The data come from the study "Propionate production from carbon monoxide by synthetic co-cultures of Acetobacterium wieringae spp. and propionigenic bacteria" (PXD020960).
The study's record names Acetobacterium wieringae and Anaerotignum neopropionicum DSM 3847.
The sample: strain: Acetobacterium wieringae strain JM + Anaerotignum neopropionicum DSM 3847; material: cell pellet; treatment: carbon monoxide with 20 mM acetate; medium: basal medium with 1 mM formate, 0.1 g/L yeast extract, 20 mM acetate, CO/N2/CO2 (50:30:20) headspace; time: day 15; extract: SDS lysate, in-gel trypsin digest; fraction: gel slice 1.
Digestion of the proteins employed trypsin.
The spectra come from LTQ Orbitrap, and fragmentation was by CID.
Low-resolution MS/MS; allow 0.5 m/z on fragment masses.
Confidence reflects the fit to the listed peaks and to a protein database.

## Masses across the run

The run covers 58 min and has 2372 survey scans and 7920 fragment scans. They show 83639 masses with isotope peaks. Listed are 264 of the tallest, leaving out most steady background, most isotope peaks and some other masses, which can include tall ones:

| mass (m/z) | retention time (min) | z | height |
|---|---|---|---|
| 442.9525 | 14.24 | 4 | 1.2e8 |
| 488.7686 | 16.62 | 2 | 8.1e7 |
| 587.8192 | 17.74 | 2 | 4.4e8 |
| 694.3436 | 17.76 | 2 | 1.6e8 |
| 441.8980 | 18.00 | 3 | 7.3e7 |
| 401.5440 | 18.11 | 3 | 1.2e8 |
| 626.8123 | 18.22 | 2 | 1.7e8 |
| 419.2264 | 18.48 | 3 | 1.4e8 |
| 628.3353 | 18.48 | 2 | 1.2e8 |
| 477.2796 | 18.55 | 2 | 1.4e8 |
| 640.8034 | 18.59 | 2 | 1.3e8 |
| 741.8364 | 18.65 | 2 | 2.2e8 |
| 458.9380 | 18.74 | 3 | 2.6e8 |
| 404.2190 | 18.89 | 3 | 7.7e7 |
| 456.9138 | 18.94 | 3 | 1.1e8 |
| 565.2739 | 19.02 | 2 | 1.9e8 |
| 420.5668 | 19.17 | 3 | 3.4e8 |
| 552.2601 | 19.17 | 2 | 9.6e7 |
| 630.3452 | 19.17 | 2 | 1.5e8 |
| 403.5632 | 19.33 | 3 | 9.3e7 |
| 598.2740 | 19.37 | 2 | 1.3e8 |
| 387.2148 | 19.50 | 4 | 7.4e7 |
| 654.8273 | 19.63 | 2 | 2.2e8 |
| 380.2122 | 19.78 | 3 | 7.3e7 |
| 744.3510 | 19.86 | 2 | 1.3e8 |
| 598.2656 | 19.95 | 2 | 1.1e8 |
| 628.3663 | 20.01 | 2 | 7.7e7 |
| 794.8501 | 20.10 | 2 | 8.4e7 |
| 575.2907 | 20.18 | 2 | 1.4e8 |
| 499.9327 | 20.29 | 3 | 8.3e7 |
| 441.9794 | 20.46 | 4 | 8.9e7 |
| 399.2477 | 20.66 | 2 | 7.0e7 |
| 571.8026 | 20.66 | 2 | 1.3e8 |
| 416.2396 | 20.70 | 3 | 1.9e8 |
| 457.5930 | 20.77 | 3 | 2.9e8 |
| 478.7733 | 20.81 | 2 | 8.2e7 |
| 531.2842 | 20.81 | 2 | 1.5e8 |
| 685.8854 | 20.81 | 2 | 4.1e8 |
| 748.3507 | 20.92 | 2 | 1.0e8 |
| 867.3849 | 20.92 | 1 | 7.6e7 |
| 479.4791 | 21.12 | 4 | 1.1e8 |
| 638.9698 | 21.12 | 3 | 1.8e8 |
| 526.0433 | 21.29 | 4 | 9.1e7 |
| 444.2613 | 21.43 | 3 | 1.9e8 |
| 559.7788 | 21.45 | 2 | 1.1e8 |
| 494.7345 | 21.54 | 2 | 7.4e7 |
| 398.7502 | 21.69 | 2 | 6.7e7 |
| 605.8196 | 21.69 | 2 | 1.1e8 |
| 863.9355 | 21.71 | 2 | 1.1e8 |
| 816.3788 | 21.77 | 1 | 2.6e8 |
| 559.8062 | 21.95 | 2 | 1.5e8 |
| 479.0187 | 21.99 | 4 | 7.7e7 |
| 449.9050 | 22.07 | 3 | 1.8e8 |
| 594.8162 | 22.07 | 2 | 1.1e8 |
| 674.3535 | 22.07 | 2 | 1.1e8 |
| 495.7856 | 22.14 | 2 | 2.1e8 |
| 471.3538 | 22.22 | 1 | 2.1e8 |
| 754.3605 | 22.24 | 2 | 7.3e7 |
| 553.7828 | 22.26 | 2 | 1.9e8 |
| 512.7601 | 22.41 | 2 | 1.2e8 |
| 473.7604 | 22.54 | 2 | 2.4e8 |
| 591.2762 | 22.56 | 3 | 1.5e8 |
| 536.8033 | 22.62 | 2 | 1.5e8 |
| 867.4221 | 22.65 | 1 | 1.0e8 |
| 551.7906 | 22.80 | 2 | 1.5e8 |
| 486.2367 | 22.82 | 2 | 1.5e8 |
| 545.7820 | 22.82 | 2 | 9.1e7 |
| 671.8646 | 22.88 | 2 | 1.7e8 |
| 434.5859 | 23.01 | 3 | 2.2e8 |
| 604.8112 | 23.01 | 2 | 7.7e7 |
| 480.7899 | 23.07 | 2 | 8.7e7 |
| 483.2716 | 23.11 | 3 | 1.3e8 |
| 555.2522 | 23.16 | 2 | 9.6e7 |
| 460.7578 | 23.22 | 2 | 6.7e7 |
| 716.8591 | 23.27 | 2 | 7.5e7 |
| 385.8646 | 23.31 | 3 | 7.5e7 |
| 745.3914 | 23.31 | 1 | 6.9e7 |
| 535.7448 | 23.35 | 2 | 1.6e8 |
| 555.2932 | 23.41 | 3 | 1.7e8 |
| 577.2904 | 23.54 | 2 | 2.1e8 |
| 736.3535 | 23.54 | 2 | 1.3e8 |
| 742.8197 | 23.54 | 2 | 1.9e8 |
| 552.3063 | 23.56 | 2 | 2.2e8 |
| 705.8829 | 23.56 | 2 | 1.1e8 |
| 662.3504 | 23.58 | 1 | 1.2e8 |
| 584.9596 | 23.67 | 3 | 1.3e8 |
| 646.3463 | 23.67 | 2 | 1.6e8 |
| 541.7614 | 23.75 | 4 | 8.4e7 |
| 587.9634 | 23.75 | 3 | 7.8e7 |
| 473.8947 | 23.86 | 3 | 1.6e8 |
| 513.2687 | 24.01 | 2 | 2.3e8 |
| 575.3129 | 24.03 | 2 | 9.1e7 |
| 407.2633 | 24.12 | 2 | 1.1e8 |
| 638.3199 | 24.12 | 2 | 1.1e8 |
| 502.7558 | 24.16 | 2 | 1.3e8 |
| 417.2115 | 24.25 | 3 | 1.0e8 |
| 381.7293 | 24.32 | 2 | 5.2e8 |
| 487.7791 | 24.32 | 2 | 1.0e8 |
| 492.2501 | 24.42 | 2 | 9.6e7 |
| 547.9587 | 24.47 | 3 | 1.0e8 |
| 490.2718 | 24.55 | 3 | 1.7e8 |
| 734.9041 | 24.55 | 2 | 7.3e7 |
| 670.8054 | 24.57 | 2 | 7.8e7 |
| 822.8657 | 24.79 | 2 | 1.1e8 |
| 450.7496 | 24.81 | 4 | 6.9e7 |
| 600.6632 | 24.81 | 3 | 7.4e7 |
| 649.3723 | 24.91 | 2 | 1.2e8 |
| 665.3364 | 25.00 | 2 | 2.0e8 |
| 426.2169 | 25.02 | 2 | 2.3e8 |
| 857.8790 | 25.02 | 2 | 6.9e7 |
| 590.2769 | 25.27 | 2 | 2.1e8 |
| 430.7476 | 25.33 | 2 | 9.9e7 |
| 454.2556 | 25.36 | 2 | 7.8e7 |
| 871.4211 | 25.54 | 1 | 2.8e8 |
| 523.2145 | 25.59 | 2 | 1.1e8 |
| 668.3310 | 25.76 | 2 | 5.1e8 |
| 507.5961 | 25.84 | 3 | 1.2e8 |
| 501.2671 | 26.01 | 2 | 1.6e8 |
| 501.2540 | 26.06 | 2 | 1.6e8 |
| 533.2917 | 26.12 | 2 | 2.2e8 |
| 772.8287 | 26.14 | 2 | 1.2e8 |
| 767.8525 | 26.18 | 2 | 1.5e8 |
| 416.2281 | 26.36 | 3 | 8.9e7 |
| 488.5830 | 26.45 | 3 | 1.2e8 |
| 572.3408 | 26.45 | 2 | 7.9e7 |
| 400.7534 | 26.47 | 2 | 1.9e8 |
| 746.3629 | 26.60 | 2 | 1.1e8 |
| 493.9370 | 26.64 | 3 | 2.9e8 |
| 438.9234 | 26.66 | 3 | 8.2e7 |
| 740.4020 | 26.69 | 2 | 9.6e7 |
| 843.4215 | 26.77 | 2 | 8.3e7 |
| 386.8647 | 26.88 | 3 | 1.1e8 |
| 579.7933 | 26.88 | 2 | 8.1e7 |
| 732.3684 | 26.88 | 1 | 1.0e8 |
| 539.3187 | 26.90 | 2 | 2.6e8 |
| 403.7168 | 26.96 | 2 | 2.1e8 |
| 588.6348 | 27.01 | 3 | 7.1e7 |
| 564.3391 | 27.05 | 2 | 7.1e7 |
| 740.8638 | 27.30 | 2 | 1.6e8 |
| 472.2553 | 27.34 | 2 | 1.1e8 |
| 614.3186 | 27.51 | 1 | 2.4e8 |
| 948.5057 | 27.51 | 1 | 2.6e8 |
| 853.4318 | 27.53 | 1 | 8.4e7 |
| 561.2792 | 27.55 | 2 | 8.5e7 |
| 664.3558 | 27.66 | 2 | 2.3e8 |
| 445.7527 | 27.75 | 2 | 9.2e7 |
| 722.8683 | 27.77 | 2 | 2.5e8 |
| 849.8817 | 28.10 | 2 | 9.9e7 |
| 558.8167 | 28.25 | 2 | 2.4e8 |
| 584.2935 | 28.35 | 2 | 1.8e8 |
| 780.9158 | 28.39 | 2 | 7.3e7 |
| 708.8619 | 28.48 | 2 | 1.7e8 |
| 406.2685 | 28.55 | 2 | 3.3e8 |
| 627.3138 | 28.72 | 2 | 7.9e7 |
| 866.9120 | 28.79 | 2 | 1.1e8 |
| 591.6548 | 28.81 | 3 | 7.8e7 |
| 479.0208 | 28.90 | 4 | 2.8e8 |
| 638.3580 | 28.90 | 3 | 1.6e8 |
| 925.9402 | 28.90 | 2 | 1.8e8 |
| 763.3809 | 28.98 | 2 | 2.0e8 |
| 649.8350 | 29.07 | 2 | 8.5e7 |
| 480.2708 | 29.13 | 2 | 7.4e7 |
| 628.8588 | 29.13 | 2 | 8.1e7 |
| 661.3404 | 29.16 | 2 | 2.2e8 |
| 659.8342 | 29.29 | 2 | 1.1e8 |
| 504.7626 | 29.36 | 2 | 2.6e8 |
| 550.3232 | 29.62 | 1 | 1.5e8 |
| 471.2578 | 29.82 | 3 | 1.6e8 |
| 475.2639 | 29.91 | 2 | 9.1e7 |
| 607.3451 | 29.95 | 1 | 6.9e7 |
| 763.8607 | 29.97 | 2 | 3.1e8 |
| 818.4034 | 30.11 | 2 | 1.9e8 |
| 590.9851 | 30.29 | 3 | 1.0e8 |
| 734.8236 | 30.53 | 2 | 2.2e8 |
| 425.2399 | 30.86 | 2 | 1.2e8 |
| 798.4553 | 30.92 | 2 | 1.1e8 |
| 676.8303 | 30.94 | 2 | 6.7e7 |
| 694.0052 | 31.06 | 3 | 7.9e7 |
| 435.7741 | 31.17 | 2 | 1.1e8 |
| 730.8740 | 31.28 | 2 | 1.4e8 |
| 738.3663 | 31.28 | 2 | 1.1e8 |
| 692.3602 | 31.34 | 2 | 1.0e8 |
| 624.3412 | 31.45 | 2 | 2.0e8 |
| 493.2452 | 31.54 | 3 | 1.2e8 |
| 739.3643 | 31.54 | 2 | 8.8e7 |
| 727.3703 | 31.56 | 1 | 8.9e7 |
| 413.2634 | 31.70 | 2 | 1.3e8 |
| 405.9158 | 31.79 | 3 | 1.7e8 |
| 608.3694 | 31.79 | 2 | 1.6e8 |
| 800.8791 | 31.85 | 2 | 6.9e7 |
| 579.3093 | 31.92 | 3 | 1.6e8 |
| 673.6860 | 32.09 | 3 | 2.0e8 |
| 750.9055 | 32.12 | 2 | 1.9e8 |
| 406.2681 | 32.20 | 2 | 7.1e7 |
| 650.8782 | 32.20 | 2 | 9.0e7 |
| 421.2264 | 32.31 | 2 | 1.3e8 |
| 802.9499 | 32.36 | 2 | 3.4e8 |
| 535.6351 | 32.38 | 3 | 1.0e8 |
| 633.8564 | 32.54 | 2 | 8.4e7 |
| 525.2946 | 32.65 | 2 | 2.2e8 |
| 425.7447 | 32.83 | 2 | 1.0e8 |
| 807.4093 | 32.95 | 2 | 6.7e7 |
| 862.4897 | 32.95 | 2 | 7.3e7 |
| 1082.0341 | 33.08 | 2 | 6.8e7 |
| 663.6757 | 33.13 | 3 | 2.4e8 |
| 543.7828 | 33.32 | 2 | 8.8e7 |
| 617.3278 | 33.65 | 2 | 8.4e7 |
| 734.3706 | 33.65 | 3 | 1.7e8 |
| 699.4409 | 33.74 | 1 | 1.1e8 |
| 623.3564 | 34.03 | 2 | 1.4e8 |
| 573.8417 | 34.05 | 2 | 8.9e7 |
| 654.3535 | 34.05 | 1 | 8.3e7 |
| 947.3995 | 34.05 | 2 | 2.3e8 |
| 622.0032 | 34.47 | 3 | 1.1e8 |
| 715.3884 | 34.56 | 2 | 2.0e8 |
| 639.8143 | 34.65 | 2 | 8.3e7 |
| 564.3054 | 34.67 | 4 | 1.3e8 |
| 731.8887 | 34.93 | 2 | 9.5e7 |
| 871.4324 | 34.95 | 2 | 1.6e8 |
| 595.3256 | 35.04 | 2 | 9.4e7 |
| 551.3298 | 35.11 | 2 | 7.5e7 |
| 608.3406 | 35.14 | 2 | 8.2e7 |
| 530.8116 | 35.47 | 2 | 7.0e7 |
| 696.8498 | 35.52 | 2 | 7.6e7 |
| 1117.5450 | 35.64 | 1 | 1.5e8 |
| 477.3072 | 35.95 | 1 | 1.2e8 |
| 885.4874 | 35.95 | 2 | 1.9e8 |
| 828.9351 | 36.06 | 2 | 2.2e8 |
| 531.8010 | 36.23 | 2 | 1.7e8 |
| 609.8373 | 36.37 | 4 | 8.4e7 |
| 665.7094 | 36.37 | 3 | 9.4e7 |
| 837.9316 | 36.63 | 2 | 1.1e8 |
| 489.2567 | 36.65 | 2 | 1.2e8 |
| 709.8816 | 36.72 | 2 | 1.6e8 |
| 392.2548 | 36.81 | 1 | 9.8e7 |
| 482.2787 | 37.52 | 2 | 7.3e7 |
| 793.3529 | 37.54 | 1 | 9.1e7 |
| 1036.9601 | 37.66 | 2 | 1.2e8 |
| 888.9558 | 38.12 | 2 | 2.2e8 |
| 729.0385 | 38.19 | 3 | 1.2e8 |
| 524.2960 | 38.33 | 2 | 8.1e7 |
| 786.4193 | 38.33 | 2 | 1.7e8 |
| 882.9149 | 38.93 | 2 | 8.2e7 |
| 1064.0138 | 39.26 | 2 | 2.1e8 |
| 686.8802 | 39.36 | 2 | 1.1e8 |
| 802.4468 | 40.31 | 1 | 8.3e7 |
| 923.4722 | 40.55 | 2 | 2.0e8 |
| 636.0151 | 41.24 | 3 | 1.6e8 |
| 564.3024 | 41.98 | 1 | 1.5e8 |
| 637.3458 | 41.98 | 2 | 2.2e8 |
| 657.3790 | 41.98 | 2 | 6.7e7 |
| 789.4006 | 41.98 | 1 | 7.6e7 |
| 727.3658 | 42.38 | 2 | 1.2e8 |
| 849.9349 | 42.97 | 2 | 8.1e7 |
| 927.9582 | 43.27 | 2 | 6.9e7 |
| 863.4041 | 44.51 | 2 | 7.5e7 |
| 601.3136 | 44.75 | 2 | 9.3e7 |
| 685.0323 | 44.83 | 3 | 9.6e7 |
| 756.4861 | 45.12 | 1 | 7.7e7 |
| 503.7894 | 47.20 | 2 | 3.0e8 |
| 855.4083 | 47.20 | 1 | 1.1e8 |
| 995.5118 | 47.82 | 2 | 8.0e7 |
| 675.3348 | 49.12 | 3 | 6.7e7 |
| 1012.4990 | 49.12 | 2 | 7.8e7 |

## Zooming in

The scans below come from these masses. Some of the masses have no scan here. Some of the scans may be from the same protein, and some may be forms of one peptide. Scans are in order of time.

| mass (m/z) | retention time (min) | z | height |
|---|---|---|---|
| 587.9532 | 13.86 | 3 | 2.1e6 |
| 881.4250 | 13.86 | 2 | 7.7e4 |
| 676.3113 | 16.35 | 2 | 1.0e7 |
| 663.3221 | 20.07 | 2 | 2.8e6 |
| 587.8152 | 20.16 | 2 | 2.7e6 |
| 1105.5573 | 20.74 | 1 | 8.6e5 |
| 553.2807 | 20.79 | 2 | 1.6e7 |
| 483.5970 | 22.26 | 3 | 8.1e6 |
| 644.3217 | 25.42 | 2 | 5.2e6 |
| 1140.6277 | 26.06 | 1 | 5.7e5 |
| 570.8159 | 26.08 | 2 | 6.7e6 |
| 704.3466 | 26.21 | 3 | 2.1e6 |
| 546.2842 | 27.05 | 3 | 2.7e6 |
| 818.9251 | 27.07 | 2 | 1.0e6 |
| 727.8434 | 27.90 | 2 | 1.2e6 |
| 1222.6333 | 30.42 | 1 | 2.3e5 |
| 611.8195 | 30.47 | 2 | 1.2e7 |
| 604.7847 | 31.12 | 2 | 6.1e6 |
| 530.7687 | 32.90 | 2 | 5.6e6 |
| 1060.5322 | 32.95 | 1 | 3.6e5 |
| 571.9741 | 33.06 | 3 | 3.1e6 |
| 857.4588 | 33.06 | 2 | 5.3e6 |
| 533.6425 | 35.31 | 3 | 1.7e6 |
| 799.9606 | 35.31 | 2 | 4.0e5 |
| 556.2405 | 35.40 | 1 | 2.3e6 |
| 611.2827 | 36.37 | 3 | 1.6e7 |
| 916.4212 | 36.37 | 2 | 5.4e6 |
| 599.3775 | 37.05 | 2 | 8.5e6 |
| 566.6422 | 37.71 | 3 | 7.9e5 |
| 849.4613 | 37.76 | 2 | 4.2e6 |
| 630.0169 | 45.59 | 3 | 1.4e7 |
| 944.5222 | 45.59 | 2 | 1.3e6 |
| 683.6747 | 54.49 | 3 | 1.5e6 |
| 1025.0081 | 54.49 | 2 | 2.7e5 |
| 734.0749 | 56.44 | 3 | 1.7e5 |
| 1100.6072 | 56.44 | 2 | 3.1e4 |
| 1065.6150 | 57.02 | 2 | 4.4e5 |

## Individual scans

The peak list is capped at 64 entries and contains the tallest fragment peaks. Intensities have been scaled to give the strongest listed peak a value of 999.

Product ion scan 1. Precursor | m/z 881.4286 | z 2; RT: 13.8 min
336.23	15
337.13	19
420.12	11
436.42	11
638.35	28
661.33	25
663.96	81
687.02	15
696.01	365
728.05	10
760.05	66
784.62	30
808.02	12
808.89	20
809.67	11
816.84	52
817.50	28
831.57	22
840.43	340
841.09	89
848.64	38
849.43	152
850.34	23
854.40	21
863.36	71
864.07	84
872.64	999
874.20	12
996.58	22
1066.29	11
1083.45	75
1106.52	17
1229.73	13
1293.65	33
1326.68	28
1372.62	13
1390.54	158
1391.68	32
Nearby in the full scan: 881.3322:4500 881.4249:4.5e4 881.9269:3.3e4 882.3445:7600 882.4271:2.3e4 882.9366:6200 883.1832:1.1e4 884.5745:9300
Likeliest peptide: ENKPPLSQTEAM[+15.9949]SGTR
Probability correct: 99%
Also possible: -
Assigned peaks: y6 = 638.35 | y9 = 996.58 | y10 = 1083.45 | y12 = 1293.65 | y13 = 1390.54 | y13 2+ = 696.01 | y14 2+ = 760.05 | y15 2+ = 816.84 | b6-H2O = 661.33 | precursor-H2O 2+ = 872.64 | y13 isotope = 1391.68

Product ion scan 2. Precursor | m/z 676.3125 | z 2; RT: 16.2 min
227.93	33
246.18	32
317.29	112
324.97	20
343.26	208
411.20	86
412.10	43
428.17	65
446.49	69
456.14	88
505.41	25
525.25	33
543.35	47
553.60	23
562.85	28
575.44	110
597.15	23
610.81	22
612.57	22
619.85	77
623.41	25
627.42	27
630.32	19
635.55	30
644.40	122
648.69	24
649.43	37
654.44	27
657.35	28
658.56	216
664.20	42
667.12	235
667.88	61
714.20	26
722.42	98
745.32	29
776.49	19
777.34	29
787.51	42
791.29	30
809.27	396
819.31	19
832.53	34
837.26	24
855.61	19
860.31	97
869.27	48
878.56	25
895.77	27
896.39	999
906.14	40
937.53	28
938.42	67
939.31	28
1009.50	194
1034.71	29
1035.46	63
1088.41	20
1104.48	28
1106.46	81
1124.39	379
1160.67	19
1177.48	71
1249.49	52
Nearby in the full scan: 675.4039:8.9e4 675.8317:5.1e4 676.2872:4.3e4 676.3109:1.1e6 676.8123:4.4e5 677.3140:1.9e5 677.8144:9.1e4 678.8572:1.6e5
Likeliest peptide: INDLSSM[+15.9949]EEAAR
Probability correct: 99%
Also possible: -
Assigned peaks: y2 = 246.18 | y3 = 317.29 | y5 = 575.44 | y6 = 722.42 | y7 = 809.27 | y8 = 896.39 | y9 = 1009.50 | y9 2+ = 505.41 | y10 = 1124.39 | y10 2+ = 562.85 | y11 2+ = 619.85 | b3 = 343.26 | b4 = 456.14 | b5 = 543.35 | b6 = 630.32 | b7 = 777.34 | b9 = 1035.46 | b10 = 1106.46 | b11 = 1177.48 | y7-H2O = 791.29 | b5-H2O = 525.25 | b10-H2O = 1088.41 | precursor-H2O 2+ = 667.12

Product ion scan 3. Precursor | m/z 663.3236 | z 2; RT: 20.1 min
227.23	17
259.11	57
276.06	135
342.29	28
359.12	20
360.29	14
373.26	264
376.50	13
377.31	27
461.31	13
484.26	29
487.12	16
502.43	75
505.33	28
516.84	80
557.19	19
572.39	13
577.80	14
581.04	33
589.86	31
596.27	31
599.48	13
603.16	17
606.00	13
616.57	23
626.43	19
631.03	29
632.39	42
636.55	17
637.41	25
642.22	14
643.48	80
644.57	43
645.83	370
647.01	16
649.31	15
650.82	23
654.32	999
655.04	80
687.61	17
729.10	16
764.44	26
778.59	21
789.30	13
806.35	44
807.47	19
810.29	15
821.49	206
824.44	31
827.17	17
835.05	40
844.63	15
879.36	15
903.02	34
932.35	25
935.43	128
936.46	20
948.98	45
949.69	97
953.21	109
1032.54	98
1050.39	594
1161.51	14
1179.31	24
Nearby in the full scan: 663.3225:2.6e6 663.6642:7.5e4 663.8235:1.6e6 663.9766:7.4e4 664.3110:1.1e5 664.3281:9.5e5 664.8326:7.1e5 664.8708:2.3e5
Likeliest peptide: FQTQGVYEPEK
Probability correct: 99%
Also possible: -
Assigned peaks: y3 = 373.26 | y4 = 502.43 | y6 = 764.44 | y7 = 821.49 | y8 = 949.69 | y10 2+ = 589.86 | b3 = 377.31 | b4 = 505.33 | b7 = 824.44 | b8 = 953.21 | b10 = 1179.31 | y4-H2O = 484.26 | y8-NH3 = 932.35 | b6-H2O = 643.48 | b7-H2O = 806.35 | b8-H2O = 935.43 | y2 or b2 = 276.06 | b9-H2O or y9-H2O = 1032.54 | y9 or b9 = 1050.39 | precursor-H2O 2+ = 654.32 | b6-H2O isotope = 644.57 | b7-H2O isotope = 807.47

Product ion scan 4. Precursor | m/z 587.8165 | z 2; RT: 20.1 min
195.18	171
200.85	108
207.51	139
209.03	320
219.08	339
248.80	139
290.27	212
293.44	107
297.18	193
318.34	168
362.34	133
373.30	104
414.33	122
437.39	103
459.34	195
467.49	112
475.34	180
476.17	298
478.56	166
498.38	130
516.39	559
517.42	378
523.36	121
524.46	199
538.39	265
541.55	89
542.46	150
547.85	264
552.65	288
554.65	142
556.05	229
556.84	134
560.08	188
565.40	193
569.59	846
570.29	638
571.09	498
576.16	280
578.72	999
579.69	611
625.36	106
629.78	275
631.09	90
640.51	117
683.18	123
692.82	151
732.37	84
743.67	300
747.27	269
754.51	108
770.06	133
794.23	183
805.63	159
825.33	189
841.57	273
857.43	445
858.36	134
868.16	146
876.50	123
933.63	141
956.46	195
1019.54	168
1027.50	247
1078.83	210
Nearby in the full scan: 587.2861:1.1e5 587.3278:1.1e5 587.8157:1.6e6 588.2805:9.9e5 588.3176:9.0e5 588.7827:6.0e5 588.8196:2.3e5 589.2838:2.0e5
Likeliest peptide: M[+15.9949]AVNNLGAAGIK
Probability correct: 99%
Also possible: -
Assigned peaks: y5 = 459.34 | y6 = 516.39 | y8 = 743.67 | y9 = 857.43 | y10 = 956.46 | y11 = 1027.50 | b2 = 219.08 | b3 = 318.34 | b4-H2O = 414.33 | a3 = 290.27 | precursor-H2O 2+ = 578.72

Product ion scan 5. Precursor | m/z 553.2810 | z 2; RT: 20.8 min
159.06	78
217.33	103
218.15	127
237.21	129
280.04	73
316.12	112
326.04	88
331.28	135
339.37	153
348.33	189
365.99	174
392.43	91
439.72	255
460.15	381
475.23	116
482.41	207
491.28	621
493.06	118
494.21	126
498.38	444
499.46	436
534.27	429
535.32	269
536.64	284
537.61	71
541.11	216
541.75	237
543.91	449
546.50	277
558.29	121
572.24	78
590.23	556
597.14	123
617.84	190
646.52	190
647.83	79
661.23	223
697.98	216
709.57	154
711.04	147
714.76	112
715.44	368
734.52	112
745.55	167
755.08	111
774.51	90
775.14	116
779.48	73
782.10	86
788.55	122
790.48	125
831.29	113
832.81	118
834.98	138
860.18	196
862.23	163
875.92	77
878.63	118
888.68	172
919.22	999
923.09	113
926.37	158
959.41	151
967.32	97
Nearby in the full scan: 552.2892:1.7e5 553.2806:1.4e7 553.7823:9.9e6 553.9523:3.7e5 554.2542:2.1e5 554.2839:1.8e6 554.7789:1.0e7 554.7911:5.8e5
Likeliest peptide: SVEEAVC[+57.0215]IAK
Probability correct: 99%
Also possible: -
Assigned peaks: y2 = 218.15 | y4 = 491.28 | y5 = 590.23 | y6 = 661.23 | y7 = 790.48 | y8 = 919.22 | y8 2+ = 460.15 | b3 = 316.12 | b7 = 775.14 | b9 = 959.41 | y5-H2O = 572.24 | b6-H2O = 597.14 | a2 = 159.06 | y3 or y6 2+ = 331.28 | precursor-H2O 2+ = 543.91

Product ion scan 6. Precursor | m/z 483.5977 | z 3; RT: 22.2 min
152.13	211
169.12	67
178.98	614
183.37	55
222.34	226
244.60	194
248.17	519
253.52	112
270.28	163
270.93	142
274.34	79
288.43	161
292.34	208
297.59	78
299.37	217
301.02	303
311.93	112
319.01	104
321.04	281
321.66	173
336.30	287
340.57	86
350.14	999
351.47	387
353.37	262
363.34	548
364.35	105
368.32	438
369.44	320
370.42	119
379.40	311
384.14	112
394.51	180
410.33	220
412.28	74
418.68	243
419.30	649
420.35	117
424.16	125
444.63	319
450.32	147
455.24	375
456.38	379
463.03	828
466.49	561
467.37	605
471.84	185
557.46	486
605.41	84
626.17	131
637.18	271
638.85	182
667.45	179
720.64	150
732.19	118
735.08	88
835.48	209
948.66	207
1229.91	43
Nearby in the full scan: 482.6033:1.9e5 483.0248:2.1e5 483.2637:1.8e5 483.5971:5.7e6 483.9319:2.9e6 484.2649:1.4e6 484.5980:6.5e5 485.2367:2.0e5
Likeliest peptide: unassigned

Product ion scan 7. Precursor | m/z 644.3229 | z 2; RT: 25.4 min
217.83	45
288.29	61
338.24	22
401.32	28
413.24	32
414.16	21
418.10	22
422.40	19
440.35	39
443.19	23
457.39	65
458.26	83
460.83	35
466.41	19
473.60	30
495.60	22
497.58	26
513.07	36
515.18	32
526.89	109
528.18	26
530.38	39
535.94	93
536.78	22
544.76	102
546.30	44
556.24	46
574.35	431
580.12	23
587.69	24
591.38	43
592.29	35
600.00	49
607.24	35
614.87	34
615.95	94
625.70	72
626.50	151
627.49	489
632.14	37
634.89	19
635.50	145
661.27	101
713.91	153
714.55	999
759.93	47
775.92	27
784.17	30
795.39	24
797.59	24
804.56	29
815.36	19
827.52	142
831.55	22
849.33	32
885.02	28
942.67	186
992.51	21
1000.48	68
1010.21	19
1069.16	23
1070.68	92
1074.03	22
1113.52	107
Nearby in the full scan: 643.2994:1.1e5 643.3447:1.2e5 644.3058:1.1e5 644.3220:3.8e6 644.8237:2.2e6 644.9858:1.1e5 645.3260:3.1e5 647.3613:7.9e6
Likeliest peptide: GC[+57.0215]QDISPEIIR
Probability correct: 99%
Also possible: -
Assigned peaks: y2 = 288.29 | y3 = 401.32 | y4 = 530.38 | y5 = 627.49 | y6 = 714.55 | y7 = 827.52 | y8 = 942.67 | y9 = 1070.68 | y9 2+ = 535.94 | y10 2+ = 615.95 | b5 = 574.35 | b6 = 661.27 | b9 = 1000.48 | b10 = 1113.52 | y9-H2O 2+ = 526.89 | b4-H2O = 443.19 | b5-H2O = 556.24 | a5 = 546.30 | precursor-H2O 2+ = 635.50

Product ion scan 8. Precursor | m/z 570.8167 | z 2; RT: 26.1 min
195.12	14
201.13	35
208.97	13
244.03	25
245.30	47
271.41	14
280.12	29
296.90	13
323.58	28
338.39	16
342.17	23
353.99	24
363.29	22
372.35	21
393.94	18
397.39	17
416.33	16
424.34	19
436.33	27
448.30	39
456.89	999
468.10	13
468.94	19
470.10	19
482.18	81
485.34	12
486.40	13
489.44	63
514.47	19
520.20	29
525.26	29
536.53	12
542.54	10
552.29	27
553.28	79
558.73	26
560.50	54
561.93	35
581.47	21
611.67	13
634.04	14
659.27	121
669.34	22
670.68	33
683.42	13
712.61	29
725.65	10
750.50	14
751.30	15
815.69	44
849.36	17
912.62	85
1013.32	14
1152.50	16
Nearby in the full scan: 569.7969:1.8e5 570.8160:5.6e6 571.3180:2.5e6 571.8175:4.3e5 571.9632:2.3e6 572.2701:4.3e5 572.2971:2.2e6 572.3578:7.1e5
Likeliest peptide: DLPGVVAVQDK
Probability correct: 99%
Also possible: -
Assigned peaks: y4 = 489.44 | y5 = 560.50 | y6 = 659.27 | y8 = 815.69 | y9 = 912.62 | y9 2+ = 456.89 | b5 = 482.18 | b6 = 581.47 | y2-NH3 = 245.30 | y3-H2O = 372.35 | a2 = 201.13 | precursor-H2O 2+ = 561.93

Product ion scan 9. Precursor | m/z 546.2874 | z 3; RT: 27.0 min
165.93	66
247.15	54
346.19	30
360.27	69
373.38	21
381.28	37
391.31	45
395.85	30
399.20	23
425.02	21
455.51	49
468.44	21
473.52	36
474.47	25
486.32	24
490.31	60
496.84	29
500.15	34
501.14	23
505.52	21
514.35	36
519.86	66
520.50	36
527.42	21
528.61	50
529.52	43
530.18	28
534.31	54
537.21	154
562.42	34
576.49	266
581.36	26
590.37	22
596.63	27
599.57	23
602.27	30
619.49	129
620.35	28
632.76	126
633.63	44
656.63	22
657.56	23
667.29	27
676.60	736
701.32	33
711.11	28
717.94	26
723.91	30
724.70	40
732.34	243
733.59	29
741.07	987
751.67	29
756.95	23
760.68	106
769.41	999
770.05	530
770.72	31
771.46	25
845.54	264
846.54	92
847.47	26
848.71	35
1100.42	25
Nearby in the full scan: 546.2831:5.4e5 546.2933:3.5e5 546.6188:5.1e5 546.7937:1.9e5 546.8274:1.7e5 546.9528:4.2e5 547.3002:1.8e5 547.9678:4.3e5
Likeliest peptide: VGESLLEADKVDYAK
Probability correct: 99%
Also possible: -
Assigned peaks: y3 = 381.28 | y9 2+ = 519.86 | y10 2+ = 576.49 | y11 2+ = 632.76 | y12 2+ = 676.60 | y13 2+ = 741.07 | y14 2+ = 769.41 | b5 = 486.32 | y14-H2O 2+ = 760.68 | b6-H2O = 581.36 | y13-NH3 2+ or y13-H2O 2+ = 732.34

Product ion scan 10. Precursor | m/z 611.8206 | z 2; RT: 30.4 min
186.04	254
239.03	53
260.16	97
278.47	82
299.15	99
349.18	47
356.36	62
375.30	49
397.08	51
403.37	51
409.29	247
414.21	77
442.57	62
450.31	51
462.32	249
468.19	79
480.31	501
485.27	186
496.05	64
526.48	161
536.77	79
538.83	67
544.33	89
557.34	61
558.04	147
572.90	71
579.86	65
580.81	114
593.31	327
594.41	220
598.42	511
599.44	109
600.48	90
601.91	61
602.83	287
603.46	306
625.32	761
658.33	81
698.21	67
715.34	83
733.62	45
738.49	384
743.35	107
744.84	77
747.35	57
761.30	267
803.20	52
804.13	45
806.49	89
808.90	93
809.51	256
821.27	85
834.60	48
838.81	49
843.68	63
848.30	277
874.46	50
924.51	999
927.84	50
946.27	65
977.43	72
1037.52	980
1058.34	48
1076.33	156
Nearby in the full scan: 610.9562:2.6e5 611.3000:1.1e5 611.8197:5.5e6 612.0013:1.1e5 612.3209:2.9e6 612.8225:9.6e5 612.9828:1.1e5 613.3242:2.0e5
Likeliest peptide: GQIDAIYSDIK
Probability correct: 99%
Also possible: -
Assigned peaks: y2 = 260.16 | y3 = 375.30 | y4 = 462.32 | y5 = 625.32 | y6 = 738.49 | y7 = 809.51 | y8 = 924.51 | y9 = 1037.52 | b2 = 186.04 | b3 = 299.15 | b4 = 414.21 | b5 = 485.27 | b6 = 598.42 | b7 = 761.30 | b8 = 848.30 | b10 = 1076.33 | b4-NH3 = 397.08 | b5-NH3 = 468.19 | b7-H2O = 743.35 | b9-NH3 = 946.27 | precursor-H2O 2+ = 602.83 | b6 isotope = 599.44

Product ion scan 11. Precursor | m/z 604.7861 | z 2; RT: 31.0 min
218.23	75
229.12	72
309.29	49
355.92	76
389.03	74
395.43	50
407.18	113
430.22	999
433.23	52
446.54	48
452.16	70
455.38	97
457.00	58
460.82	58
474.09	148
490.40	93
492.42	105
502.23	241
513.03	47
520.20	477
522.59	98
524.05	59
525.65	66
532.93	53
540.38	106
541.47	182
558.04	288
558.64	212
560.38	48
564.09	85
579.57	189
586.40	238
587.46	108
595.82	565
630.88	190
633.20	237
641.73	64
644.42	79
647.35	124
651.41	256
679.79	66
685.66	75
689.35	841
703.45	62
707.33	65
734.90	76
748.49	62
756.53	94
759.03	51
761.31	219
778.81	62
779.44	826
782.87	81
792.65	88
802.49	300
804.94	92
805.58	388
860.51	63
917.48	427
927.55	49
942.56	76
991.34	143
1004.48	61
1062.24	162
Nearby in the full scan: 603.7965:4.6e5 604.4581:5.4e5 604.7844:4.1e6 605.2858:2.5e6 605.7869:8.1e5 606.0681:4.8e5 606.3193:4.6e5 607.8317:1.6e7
Likeliest peptide: SGFDLMQPDAK
Probability correct: 99%
Also possible: -
Assigned peaks: y2 = 218.23 | y4 = 430.22 | y6 = 689.35 | y7 = 802.49 | y8 = 917.48 | y9 2+ = 532.93 | b4 = 407.18 | b5 = 520.20 | b6 = 651.41 | b7 = 779.44 | b9 = 991.34 | b10 = 1062.24 | y5-H2O = 540.38 | b4-H2O = 389.03 | b5-H2O = 502.23 | b6-H2O = 633.20 | b7-H2O = 761.31 | precursor-H2O 2+ = 595.82

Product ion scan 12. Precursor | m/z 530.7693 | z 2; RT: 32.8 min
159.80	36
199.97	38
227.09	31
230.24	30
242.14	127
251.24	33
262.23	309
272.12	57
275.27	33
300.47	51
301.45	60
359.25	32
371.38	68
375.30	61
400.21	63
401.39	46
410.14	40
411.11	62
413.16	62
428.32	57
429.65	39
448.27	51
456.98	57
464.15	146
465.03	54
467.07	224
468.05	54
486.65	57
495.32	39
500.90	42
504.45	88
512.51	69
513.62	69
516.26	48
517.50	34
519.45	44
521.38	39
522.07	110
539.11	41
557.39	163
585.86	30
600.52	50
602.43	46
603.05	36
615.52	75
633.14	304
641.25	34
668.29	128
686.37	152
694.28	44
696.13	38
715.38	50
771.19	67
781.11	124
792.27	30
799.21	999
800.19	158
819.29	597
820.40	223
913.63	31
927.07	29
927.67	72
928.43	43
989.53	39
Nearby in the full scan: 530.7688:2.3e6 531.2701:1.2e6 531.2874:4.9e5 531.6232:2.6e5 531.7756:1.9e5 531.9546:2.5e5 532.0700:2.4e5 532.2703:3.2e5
Likeliest peptide: AGIWEEIKD
Probability correct: 99%
Also possible: -
Assigned peaks: y2 = 262.23 | y3 = 375.30 | y4 = 504.45 | y5 = 633.14 | y6 = 819.29 | y7 2+ = 467.07 | y8 = 989.53 | b3 = 242.14 | b4 = 428.32 | b5 = 557.39 | b6 = 686.37 | b7 = 799.21 | b8 = 927.67 | b6-H2O = 668.29 | precursor-H2O 2+ = 522.07 | b7 isotope = 800.19 | y6 isotope = 820.40

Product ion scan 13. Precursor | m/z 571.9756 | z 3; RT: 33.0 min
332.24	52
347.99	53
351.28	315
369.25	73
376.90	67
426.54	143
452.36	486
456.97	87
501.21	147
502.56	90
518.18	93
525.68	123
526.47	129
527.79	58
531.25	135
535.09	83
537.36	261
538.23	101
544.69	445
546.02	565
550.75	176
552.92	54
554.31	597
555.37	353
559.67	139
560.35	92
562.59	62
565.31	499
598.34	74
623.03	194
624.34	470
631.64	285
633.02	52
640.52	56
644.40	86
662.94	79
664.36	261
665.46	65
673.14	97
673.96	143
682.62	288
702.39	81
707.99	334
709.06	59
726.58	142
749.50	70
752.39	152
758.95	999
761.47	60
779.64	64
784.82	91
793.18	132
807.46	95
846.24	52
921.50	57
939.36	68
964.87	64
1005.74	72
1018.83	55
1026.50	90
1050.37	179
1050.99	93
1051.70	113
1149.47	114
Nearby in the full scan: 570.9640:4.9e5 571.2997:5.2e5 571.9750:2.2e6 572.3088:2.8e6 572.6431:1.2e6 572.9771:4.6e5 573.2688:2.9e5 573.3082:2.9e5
Likeliest peptide: VVTPNLPEAEVITGM[+15.9949]K
Probability correct: 99%
Also possible: -
Assigned peaks: y3 = 351.28 | y5 = 565.31 | y6 = 664.36 | y7 = 793.18 | y10 2+ = 546.02 | y13 2+ = 707.99 | b6 = 624.34 | b9 = 921.50 | b10 = 1050.37 | b10 2+ = 525.68 | b11 = 1149.47 | b13 2+ = 682.62 | b15 2+ = 784.82 | y14-H2O 2+ = 749.50 | b12-H2O 2+ = 623.03 | a4 = 369.25 | y4 or b9-H2O 2+ = 452.36 | y6 isotope = 665.46

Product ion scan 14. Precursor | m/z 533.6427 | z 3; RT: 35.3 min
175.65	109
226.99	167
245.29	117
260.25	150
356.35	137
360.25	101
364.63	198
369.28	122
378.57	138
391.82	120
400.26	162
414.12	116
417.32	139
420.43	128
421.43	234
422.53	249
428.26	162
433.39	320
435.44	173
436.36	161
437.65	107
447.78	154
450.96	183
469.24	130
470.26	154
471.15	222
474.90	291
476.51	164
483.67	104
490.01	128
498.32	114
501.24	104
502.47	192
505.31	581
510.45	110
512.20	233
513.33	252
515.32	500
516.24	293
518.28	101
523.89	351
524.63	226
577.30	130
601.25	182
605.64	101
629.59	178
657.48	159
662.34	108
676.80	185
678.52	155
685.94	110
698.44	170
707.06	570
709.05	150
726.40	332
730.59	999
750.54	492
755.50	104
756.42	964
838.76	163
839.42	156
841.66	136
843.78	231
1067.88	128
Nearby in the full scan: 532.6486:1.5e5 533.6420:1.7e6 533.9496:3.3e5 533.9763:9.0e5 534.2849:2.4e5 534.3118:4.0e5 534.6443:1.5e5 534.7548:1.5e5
Likeliest peptide: VSDKINVINNLLEK
Probability correct: 99%
Also possible: -
Assigned peaks: y4 = 502.47 | y6 = 730.59 | y7 = 843.78 | y7 2+ = 422.53 | y11 3+ = 433.39 | y12 2+ = 707.06 | y13 2+ = 750.54 | b6 = 657.48 | b7 = 756.42 | b8 2+ = 435.44

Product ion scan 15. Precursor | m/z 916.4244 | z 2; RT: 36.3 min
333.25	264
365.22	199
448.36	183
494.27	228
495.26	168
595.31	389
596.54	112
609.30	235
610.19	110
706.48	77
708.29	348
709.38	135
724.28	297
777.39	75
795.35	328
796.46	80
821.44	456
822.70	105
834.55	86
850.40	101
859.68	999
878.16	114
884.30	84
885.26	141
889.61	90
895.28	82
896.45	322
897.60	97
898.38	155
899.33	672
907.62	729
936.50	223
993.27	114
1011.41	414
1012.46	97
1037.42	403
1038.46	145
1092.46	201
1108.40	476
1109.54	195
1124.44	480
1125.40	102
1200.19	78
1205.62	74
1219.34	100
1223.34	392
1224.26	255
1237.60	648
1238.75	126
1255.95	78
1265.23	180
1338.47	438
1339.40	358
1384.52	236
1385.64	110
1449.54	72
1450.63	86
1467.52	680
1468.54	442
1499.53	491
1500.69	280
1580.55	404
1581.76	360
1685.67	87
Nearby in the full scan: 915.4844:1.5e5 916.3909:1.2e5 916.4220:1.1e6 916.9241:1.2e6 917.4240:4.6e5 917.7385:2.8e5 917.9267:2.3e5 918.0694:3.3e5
Likeliest peptide: GGHLEDDATDLLFDGEK
Probability correct: 99%
Also possible: -
Assigned peaks: y3 = 333.25 | y4 = 448.36 | y5 = 595.31 | y6 = 708.29 | y7 = 821.44 | y8 = 936.50 | y9 = 1037.42 | y10 = 1108.40 | y11 = 1223.34 | y12 = 1338.47 | y13 = 1467.52 | y14 = 1580.55 | y15 2+ = 859.68 | b4 = 365.22 | b5 = 494.27 | b6 = 609.30 | b7 = 724.28 | b8 = 795.35 | b9 = 896.45 | b10 = 1011.41 | b11 = 1124.44 | b12 = 1237.60 | b13 = 1384.52 | b14 = 1499.53 | b16 = 1685.67 | y11-H2O = 1205.62 | y13-H2O = 1449.54 | y13-NH3 = 1450.63 | y15-H2O 2+ = 850.40 | b7-H2O = 706.48 | b8-H2O = 777.39 | b10-H2O = 993.27 | precursor-H2O 2+ = 907.62 | b6 isotope = 610.19 | y6 isotope = 709.38 | b8 isotope = 796.46 | b9 isotope = 897.60 | b10 isotope = 1012.46 | y9 isotope = 1038.46 | y10 isotope = 1109.54 | b11 isotope = 1125.40 | y11 isotope = 1224.26 | b12 isotope = 1238.75 | y12 isotope = 1339.40 | b13 isotope = 1385.64 | y13 isotope = 1468.54 | b14 isotope = 1500.69

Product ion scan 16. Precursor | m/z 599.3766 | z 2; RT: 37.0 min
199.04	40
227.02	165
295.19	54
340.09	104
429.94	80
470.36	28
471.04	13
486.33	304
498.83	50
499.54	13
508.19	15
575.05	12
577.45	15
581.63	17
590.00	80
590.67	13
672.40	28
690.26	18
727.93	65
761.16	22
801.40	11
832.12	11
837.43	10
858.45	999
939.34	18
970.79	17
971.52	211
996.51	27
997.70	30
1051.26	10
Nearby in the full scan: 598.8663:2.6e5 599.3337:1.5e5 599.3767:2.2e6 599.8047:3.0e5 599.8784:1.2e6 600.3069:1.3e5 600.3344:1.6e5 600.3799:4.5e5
Likeliest peptide: LLLPADTIITK
Probability correct: 99%
Also possible: -
Assigned peaks: y7 = 761.16 | y8 = 858.45 | y8 2+ = 429.94 | y9 = 971.52 | y9 2+ = 486.33 | b2 = 227.02 | b3 = 340.09 | b5 = 508.19 | b8 = 837.43 | y6-H2O = 672.40 | a2 = 199.04 | precursor-H2O 2+ = 590.00

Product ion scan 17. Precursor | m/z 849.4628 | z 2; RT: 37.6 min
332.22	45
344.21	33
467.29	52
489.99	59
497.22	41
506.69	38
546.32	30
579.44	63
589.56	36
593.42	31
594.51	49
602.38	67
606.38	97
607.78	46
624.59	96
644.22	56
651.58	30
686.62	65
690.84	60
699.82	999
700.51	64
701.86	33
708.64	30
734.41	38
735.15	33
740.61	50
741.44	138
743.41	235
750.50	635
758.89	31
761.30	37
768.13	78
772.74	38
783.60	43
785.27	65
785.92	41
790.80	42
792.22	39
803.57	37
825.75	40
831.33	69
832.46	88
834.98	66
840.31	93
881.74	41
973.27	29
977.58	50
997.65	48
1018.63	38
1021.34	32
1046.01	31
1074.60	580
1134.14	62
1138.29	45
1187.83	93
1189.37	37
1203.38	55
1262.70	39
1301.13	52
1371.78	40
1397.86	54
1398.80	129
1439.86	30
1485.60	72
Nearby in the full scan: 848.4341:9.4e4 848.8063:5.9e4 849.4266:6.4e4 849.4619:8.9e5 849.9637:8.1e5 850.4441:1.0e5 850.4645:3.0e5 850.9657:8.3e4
Likeliest peptide: VVTPNLPEAEVITGMK
Probability correct: 90%
Also possible: -
Assigned peaks: y9 = 977.58 | y10 = 1074.60 | y11 = 1187.83 | y11 2+ = 594.51 | y12 2+ = 651.58 | y13 = 1398.80 | y13 2+ = 699.82 | y14 2+ = 750.50 | b6 = 624.59 | b12 = 1262.70 | y14-H2O 2+ = 741.44 | b6-H2O = 606.38 | b8-H2O = 832.46 | precursor-H2O 2+ = 840.31

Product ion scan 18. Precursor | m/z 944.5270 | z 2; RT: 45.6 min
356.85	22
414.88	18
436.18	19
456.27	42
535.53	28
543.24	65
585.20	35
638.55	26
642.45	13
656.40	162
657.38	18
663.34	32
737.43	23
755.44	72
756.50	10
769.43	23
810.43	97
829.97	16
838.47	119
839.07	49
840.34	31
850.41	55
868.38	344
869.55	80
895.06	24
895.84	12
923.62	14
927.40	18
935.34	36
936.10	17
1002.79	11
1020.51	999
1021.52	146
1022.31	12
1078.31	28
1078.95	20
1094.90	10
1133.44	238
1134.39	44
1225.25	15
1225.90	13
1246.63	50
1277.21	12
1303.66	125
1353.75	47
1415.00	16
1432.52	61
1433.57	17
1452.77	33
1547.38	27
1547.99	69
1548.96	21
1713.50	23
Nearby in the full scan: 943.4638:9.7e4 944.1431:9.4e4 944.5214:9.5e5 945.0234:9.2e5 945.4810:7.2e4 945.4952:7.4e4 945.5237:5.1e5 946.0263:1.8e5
Likeliest peptide: VLKDEGLLPIFQVTC[+57.0215]R
Probability correct: 99%
Also possible: -
Assigned peaks: y3 = 436.18 | y5 = 663.34 | y6 = 810.43 | y8 = 1020.51 | y9 = 1133.44 | y10 = 1246.63 | y11 = 1303.66 | y12 = 1432.52 | y14 2+ = 838.47 | y15 2+ = 895.06 | b4 = 456.27 | b5 = 585.20 | b7 = 755.44 | b8 = 868.38 | b12 = 1353.75 | b13 = 1452.77 | b7-H2O = 737.43 | b8-H2O = 850.41 | a8 = 840.34 | precursor-H2O 2+ = 935.34 | b7 isotope = 756.50 | b8 isotope = 869.55 | y8 isotope = 1021.52 | y9 isotope = 1134.39 | y12 isotope = 1433.57

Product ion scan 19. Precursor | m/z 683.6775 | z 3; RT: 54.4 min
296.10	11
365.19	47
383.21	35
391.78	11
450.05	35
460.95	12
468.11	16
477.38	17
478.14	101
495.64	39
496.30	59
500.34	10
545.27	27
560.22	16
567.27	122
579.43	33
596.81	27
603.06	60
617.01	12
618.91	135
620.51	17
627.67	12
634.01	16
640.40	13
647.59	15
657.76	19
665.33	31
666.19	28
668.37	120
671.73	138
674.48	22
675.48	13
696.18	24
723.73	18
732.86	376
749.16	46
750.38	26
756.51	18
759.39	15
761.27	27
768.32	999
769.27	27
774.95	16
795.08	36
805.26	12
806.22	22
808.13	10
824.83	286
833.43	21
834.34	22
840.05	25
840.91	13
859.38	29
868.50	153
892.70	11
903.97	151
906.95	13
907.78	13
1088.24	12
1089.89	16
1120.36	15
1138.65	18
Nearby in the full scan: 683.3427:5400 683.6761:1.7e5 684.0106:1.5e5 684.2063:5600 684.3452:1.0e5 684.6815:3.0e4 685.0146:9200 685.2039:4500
Likeliest peptide: ELASLAEVFVNDAFGSSHR
Probability correct: 99%
Also possible: -
Assigned peaks: y7 = 761.27 | y9 2+ = 495.64 | y10 2+ = 545.27 | y11 2+ = 618.91 | y12 2+ = 668.37 | y13 2+ = 732.86 | y14 2+ = 768.32 | y15 2+ = 824.83 | y16 2+ = 868.50 | y17 2+ = 903.97 | b4-H2O = 383.21 | b6-H2O = 567.27 | b13-H2O 2+ or b13-NH3 2+ = 671.73

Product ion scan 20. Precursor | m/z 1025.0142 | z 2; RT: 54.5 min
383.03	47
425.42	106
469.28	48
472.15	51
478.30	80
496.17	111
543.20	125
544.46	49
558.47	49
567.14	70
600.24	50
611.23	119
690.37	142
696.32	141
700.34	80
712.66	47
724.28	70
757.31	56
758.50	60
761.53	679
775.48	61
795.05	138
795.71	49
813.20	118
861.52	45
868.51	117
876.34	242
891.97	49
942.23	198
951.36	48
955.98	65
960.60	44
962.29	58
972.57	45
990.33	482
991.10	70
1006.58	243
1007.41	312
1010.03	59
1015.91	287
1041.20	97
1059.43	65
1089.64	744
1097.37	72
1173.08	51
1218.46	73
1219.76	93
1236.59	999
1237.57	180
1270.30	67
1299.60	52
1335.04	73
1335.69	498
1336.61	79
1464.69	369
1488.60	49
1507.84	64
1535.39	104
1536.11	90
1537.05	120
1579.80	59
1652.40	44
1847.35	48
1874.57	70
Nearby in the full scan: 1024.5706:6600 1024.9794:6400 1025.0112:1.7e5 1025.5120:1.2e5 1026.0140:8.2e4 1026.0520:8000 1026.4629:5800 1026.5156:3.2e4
Likeliest peptide: ELASLAEVFVNDAFGSSHR
Probability correct: 90%
Also possible: -
Assigned peaks: y5 = 543.20 | y6 = 690.37 | y7 = 761.53 | y8 = 876.34 | y9 = 990.33 | y10 = 1089.64 | y11 = 1236.59 | y12 = 1335.69 | y13 = 1464.69 | y16 2+ = 868.51 | b8 = 813.20 | b10 = 1059.43 | y4-NH3 = 469.28 | y9-H2O = 972.57 | y11-H2O = 1218.46 | b4-H2O = 383.03 | b6-H2O = 567.14 | b7-H2O = 696.32 | b14-H2O = 1488.60 | b5-H2O or y9 2+ = 496.17 | precursor-H2O 2+ = 1015.91 | y11 isotope = 1237.57 | y12 isotope = 1336.61

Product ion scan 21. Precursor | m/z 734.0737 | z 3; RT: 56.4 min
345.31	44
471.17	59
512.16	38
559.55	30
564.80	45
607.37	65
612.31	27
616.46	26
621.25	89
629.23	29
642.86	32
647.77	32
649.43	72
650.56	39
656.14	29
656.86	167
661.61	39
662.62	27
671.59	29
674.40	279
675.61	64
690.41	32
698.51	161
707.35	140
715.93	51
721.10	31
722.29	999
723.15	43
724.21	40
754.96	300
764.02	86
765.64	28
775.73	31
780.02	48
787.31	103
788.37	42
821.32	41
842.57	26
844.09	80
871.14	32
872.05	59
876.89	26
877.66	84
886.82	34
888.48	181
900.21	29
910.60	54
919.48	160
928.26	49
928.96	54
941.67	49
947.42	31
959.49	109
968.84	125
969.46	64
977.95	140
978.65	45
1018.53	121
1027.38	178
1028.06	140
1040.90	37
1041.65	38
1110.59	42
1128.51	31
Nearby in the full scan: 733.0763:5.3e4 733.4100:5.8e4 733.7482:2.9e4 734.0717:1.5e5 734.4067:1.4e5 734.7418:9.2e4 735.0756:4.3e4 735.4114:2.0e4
Likeliest peptide: EADIAELEKELATLDTIVVK
Probability correct: 99%
Also possible: -
Assigned peaks: y3 = 345.31 | y6 = 674.40 | y7 = 787.31 | y8 = 888.48 | y9 = 959.49 | b6 = 629.23 | b10 = 1128.51 | b10 2+ = 564.80 | b11 2+ = 621.25 | b13 2+ = 707.35 | b14 2+ = 764.02 | b15 2+ = 821.32 | b16 2+ = 872.05 | b18 2+ = 977.95 | y16-H2O 2+ = 877.66 | b13-H2O 2+ = 698.51 | b14-H2O 2+ = 754.96 | b17-H2O 2+ = 919.48 | b19-H2O 2+ = 1018.53 | y7 isotope = 788.37

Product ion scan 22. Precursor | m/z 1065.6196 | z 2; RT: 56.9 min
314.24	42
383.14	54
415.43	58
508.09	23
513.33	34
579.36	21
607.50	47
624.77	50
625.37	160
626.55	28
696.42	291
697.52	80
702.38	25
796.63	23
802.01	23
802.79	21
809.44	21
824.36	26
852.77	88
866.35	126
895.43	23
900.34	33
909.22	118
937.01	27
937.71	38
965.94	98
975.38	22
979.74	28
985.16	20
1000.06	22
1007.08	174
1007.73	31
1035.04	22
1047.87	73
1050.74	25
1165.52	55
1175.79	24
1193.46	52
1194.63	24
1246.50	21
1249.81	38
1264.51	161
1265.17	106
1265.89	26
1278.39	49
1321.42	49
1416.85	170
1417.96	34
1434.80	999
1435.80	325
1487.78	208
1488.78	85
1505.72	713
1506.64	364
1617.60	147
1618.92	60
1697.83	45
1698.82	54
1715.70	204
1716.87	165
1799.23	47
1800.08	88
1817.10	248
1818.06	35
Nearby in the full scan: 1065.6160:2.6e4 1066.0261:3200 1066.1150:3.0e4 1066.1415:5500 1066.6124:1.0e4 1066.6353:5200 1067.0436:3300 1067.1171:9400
Likeliest peptide: ENRIPEILDLAGIAPITPVV
Probability correct: 99%
Also possible: -
Assigned peaks: y3 = 314.24 | y4 = 415.43 | y6 = 625.37 | y7 = 696.42 | y8 = 809.44 | y9 = 866.35 | y11 = 1050.74 | b4 = 513.33 | b10 = 1193.46 | b11 = 1264.51 | b13 = 1434.80 | b14 = 1505.72 | b16 = 1715.70 | b17 = 1817.10 | b17 2+ = 909.22 | b19 2+ = 1007.08 | y6-H2O = 607.50 | b3-NH3 = 383.14 | b10-H2O = 1175.79 | b13-H2O = 1416.85 | b14-H2O = 1487.78 | b16-H2O = 1697.83 | b16-NH3 = 1698.82 | b17-NH3 = 1800.08 | a7 = 824.36 | y6 isotope = 626.55 | y7 isotope = 697.52 | b10 isotope = 1194.63 | b13-H2O isotope = 1417.96 | b13 isotope = 1435.80 | b14 isotope = 1506.64 | b16 isotope = 1716.87 | b17 isotope = 1818.06

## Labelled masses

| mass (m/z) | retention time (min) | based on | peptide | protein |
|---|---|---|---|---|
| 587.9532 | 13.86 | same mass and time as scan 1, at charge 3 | ENKPPLSQTEAM[+15.9949]SGTR | MFS transporter (A0ABY6HHV9) |
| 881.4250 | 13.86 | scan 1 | ENKPPLSQTEAM[+15.9949]SGTR | MFS transporter (A0ABY6HHV9) |
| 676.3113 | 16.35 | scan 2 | INDLSSM[+15.9949]EEAAR | thiD |
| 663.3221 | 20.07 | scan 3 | FQTQGVYEPEK | yitJ |
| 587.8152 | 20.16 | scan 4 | M[+15.9949]AVNNLGAAGIK | MFS transporter (A0ABY6HHV9) |
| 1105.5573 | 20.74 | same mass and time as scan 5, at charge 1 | SVEEAVC[+57.0215]IAK | thiD |
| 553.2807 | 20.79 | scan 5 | SVEEAVC[+57.0215]IAK | thiD |
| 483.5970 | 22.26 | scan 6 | unassigned | - |
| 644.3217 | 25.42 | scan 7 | GC[+57.0215]QDISPEIIR | thiD |
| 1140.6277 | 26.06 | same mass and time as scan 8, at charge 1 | DLPGVVAVQDK | pgk |
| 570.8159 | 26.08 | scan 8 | DLPGVVAVQDK | pgk |
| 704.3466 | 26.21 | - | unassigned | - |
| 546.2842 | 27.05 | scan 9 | VGESLLEADKVDYAK | pgk |
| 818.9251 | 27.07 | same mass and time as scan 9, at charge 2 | VGESLLEADKVDYAK | pgk |
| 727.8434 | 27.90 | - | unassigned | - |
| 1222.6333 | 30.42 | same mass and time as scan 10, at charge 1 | GQIDAIYSDIK | thiD |
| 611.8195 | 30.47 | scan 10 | GQIDAIYSDIK | thiD |
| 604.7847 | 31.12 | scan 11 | SGFDLMQPDAK | thiD |
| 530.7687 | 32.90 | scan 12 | AGIWEEIKD | thiD |
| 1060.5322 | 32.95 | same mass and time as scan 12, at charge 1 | AGIWEEIKD | thiD |
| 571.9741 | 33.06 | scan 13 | VVTPNLPEAEVITGM[+15.9949]K | thiD |
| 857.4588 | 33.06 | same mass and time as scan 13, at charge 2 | VVTPNLPEAEVITGM[+15.9949]K | thiD |
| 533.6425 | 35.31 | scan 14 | VSDKINVINNLLEK | pgk |
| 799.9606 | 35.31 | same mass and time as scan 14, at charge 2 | VSDKINVINNLLEK | pgk |
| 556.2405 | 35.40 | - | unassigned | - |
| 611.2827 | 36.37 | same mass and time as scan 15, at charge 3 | GGHLEDDATDLLFDGEK | thiD |
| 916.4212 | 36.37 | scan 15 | GGHLEDDATDLLFDGEK | thiD |
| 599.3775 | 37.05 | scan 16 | LLLPADTIITK | pgk |
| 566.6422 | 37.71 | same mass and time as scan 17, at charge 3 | VVTPNLPEAEVITGMK | thiD |
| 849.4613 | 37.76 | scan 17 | VVTPNLPEAEVITGMK | thiD |
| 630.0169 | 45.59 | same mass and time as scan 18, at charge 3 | VLKDEGLLPIFQVTC[+57.0215]R | yitJ |
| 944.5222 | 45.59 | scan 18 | VLKDEGLLPIFQVTC[+57.0215]R | yitJ |
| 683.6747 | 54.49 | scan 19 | ELASLAEVFVNDAFGSSHR | pgk |
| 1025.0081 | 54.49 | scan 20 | ELASLAEVFVNDAFGSSHR | pgk |
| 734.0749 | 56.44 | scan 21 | EADIAELEKELATLDTIVVK | Iron-only hydrogenase system regulator (A0A5D0WMP7) |
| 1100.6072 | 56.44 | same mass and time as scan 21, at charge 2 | EADIAELEKELATLDTIVVK | Iron-only hydrogenase system regulator (A0A5D0WMP7) |
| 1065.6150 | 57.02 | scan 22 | ENRIPEILDLAGIAPITPVV | yitJ |

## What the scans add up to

- Scans 1 and 4: 2 peptides of MFS transporter (LNN31_01300, A0ABY6HHV9, Acetobacterium wieringae). These scans cover residues 245-260 and 341-352 of its 522 residues.
- Scans 2, 5, 7, 10, 11, 12, 13, 15 and 17: 8 peptides of Hydroxymethylpyrimidine/phosphomethylpyrimidine kinase (thiD, A0A136WHM2, Anaerotignum neopropionicum). These scans cover residues 49-70, 110-120, 133-160, 174-190, 224-233 and 263-271 of its 271 residues.
- Scans 3, 18 and 22: 3 peptides of Methylenetetrahydrofolate reductase (yitJ, A0A1F2PCV5, Acetobacterium wieringae). These scans cover residues 64-79, 184-194 and 281-300 of its 300 residues.
- Scans 8, 9, 14, 16, 19 and 20: 5 peptides of Phosphoglycerate kinase (pgk, A0A136WDD3, Anaerotignum neopropionicum). These scans cover residues 136-154, 202-215, 237-251, 264-274 and 387-397 of its 397 residues.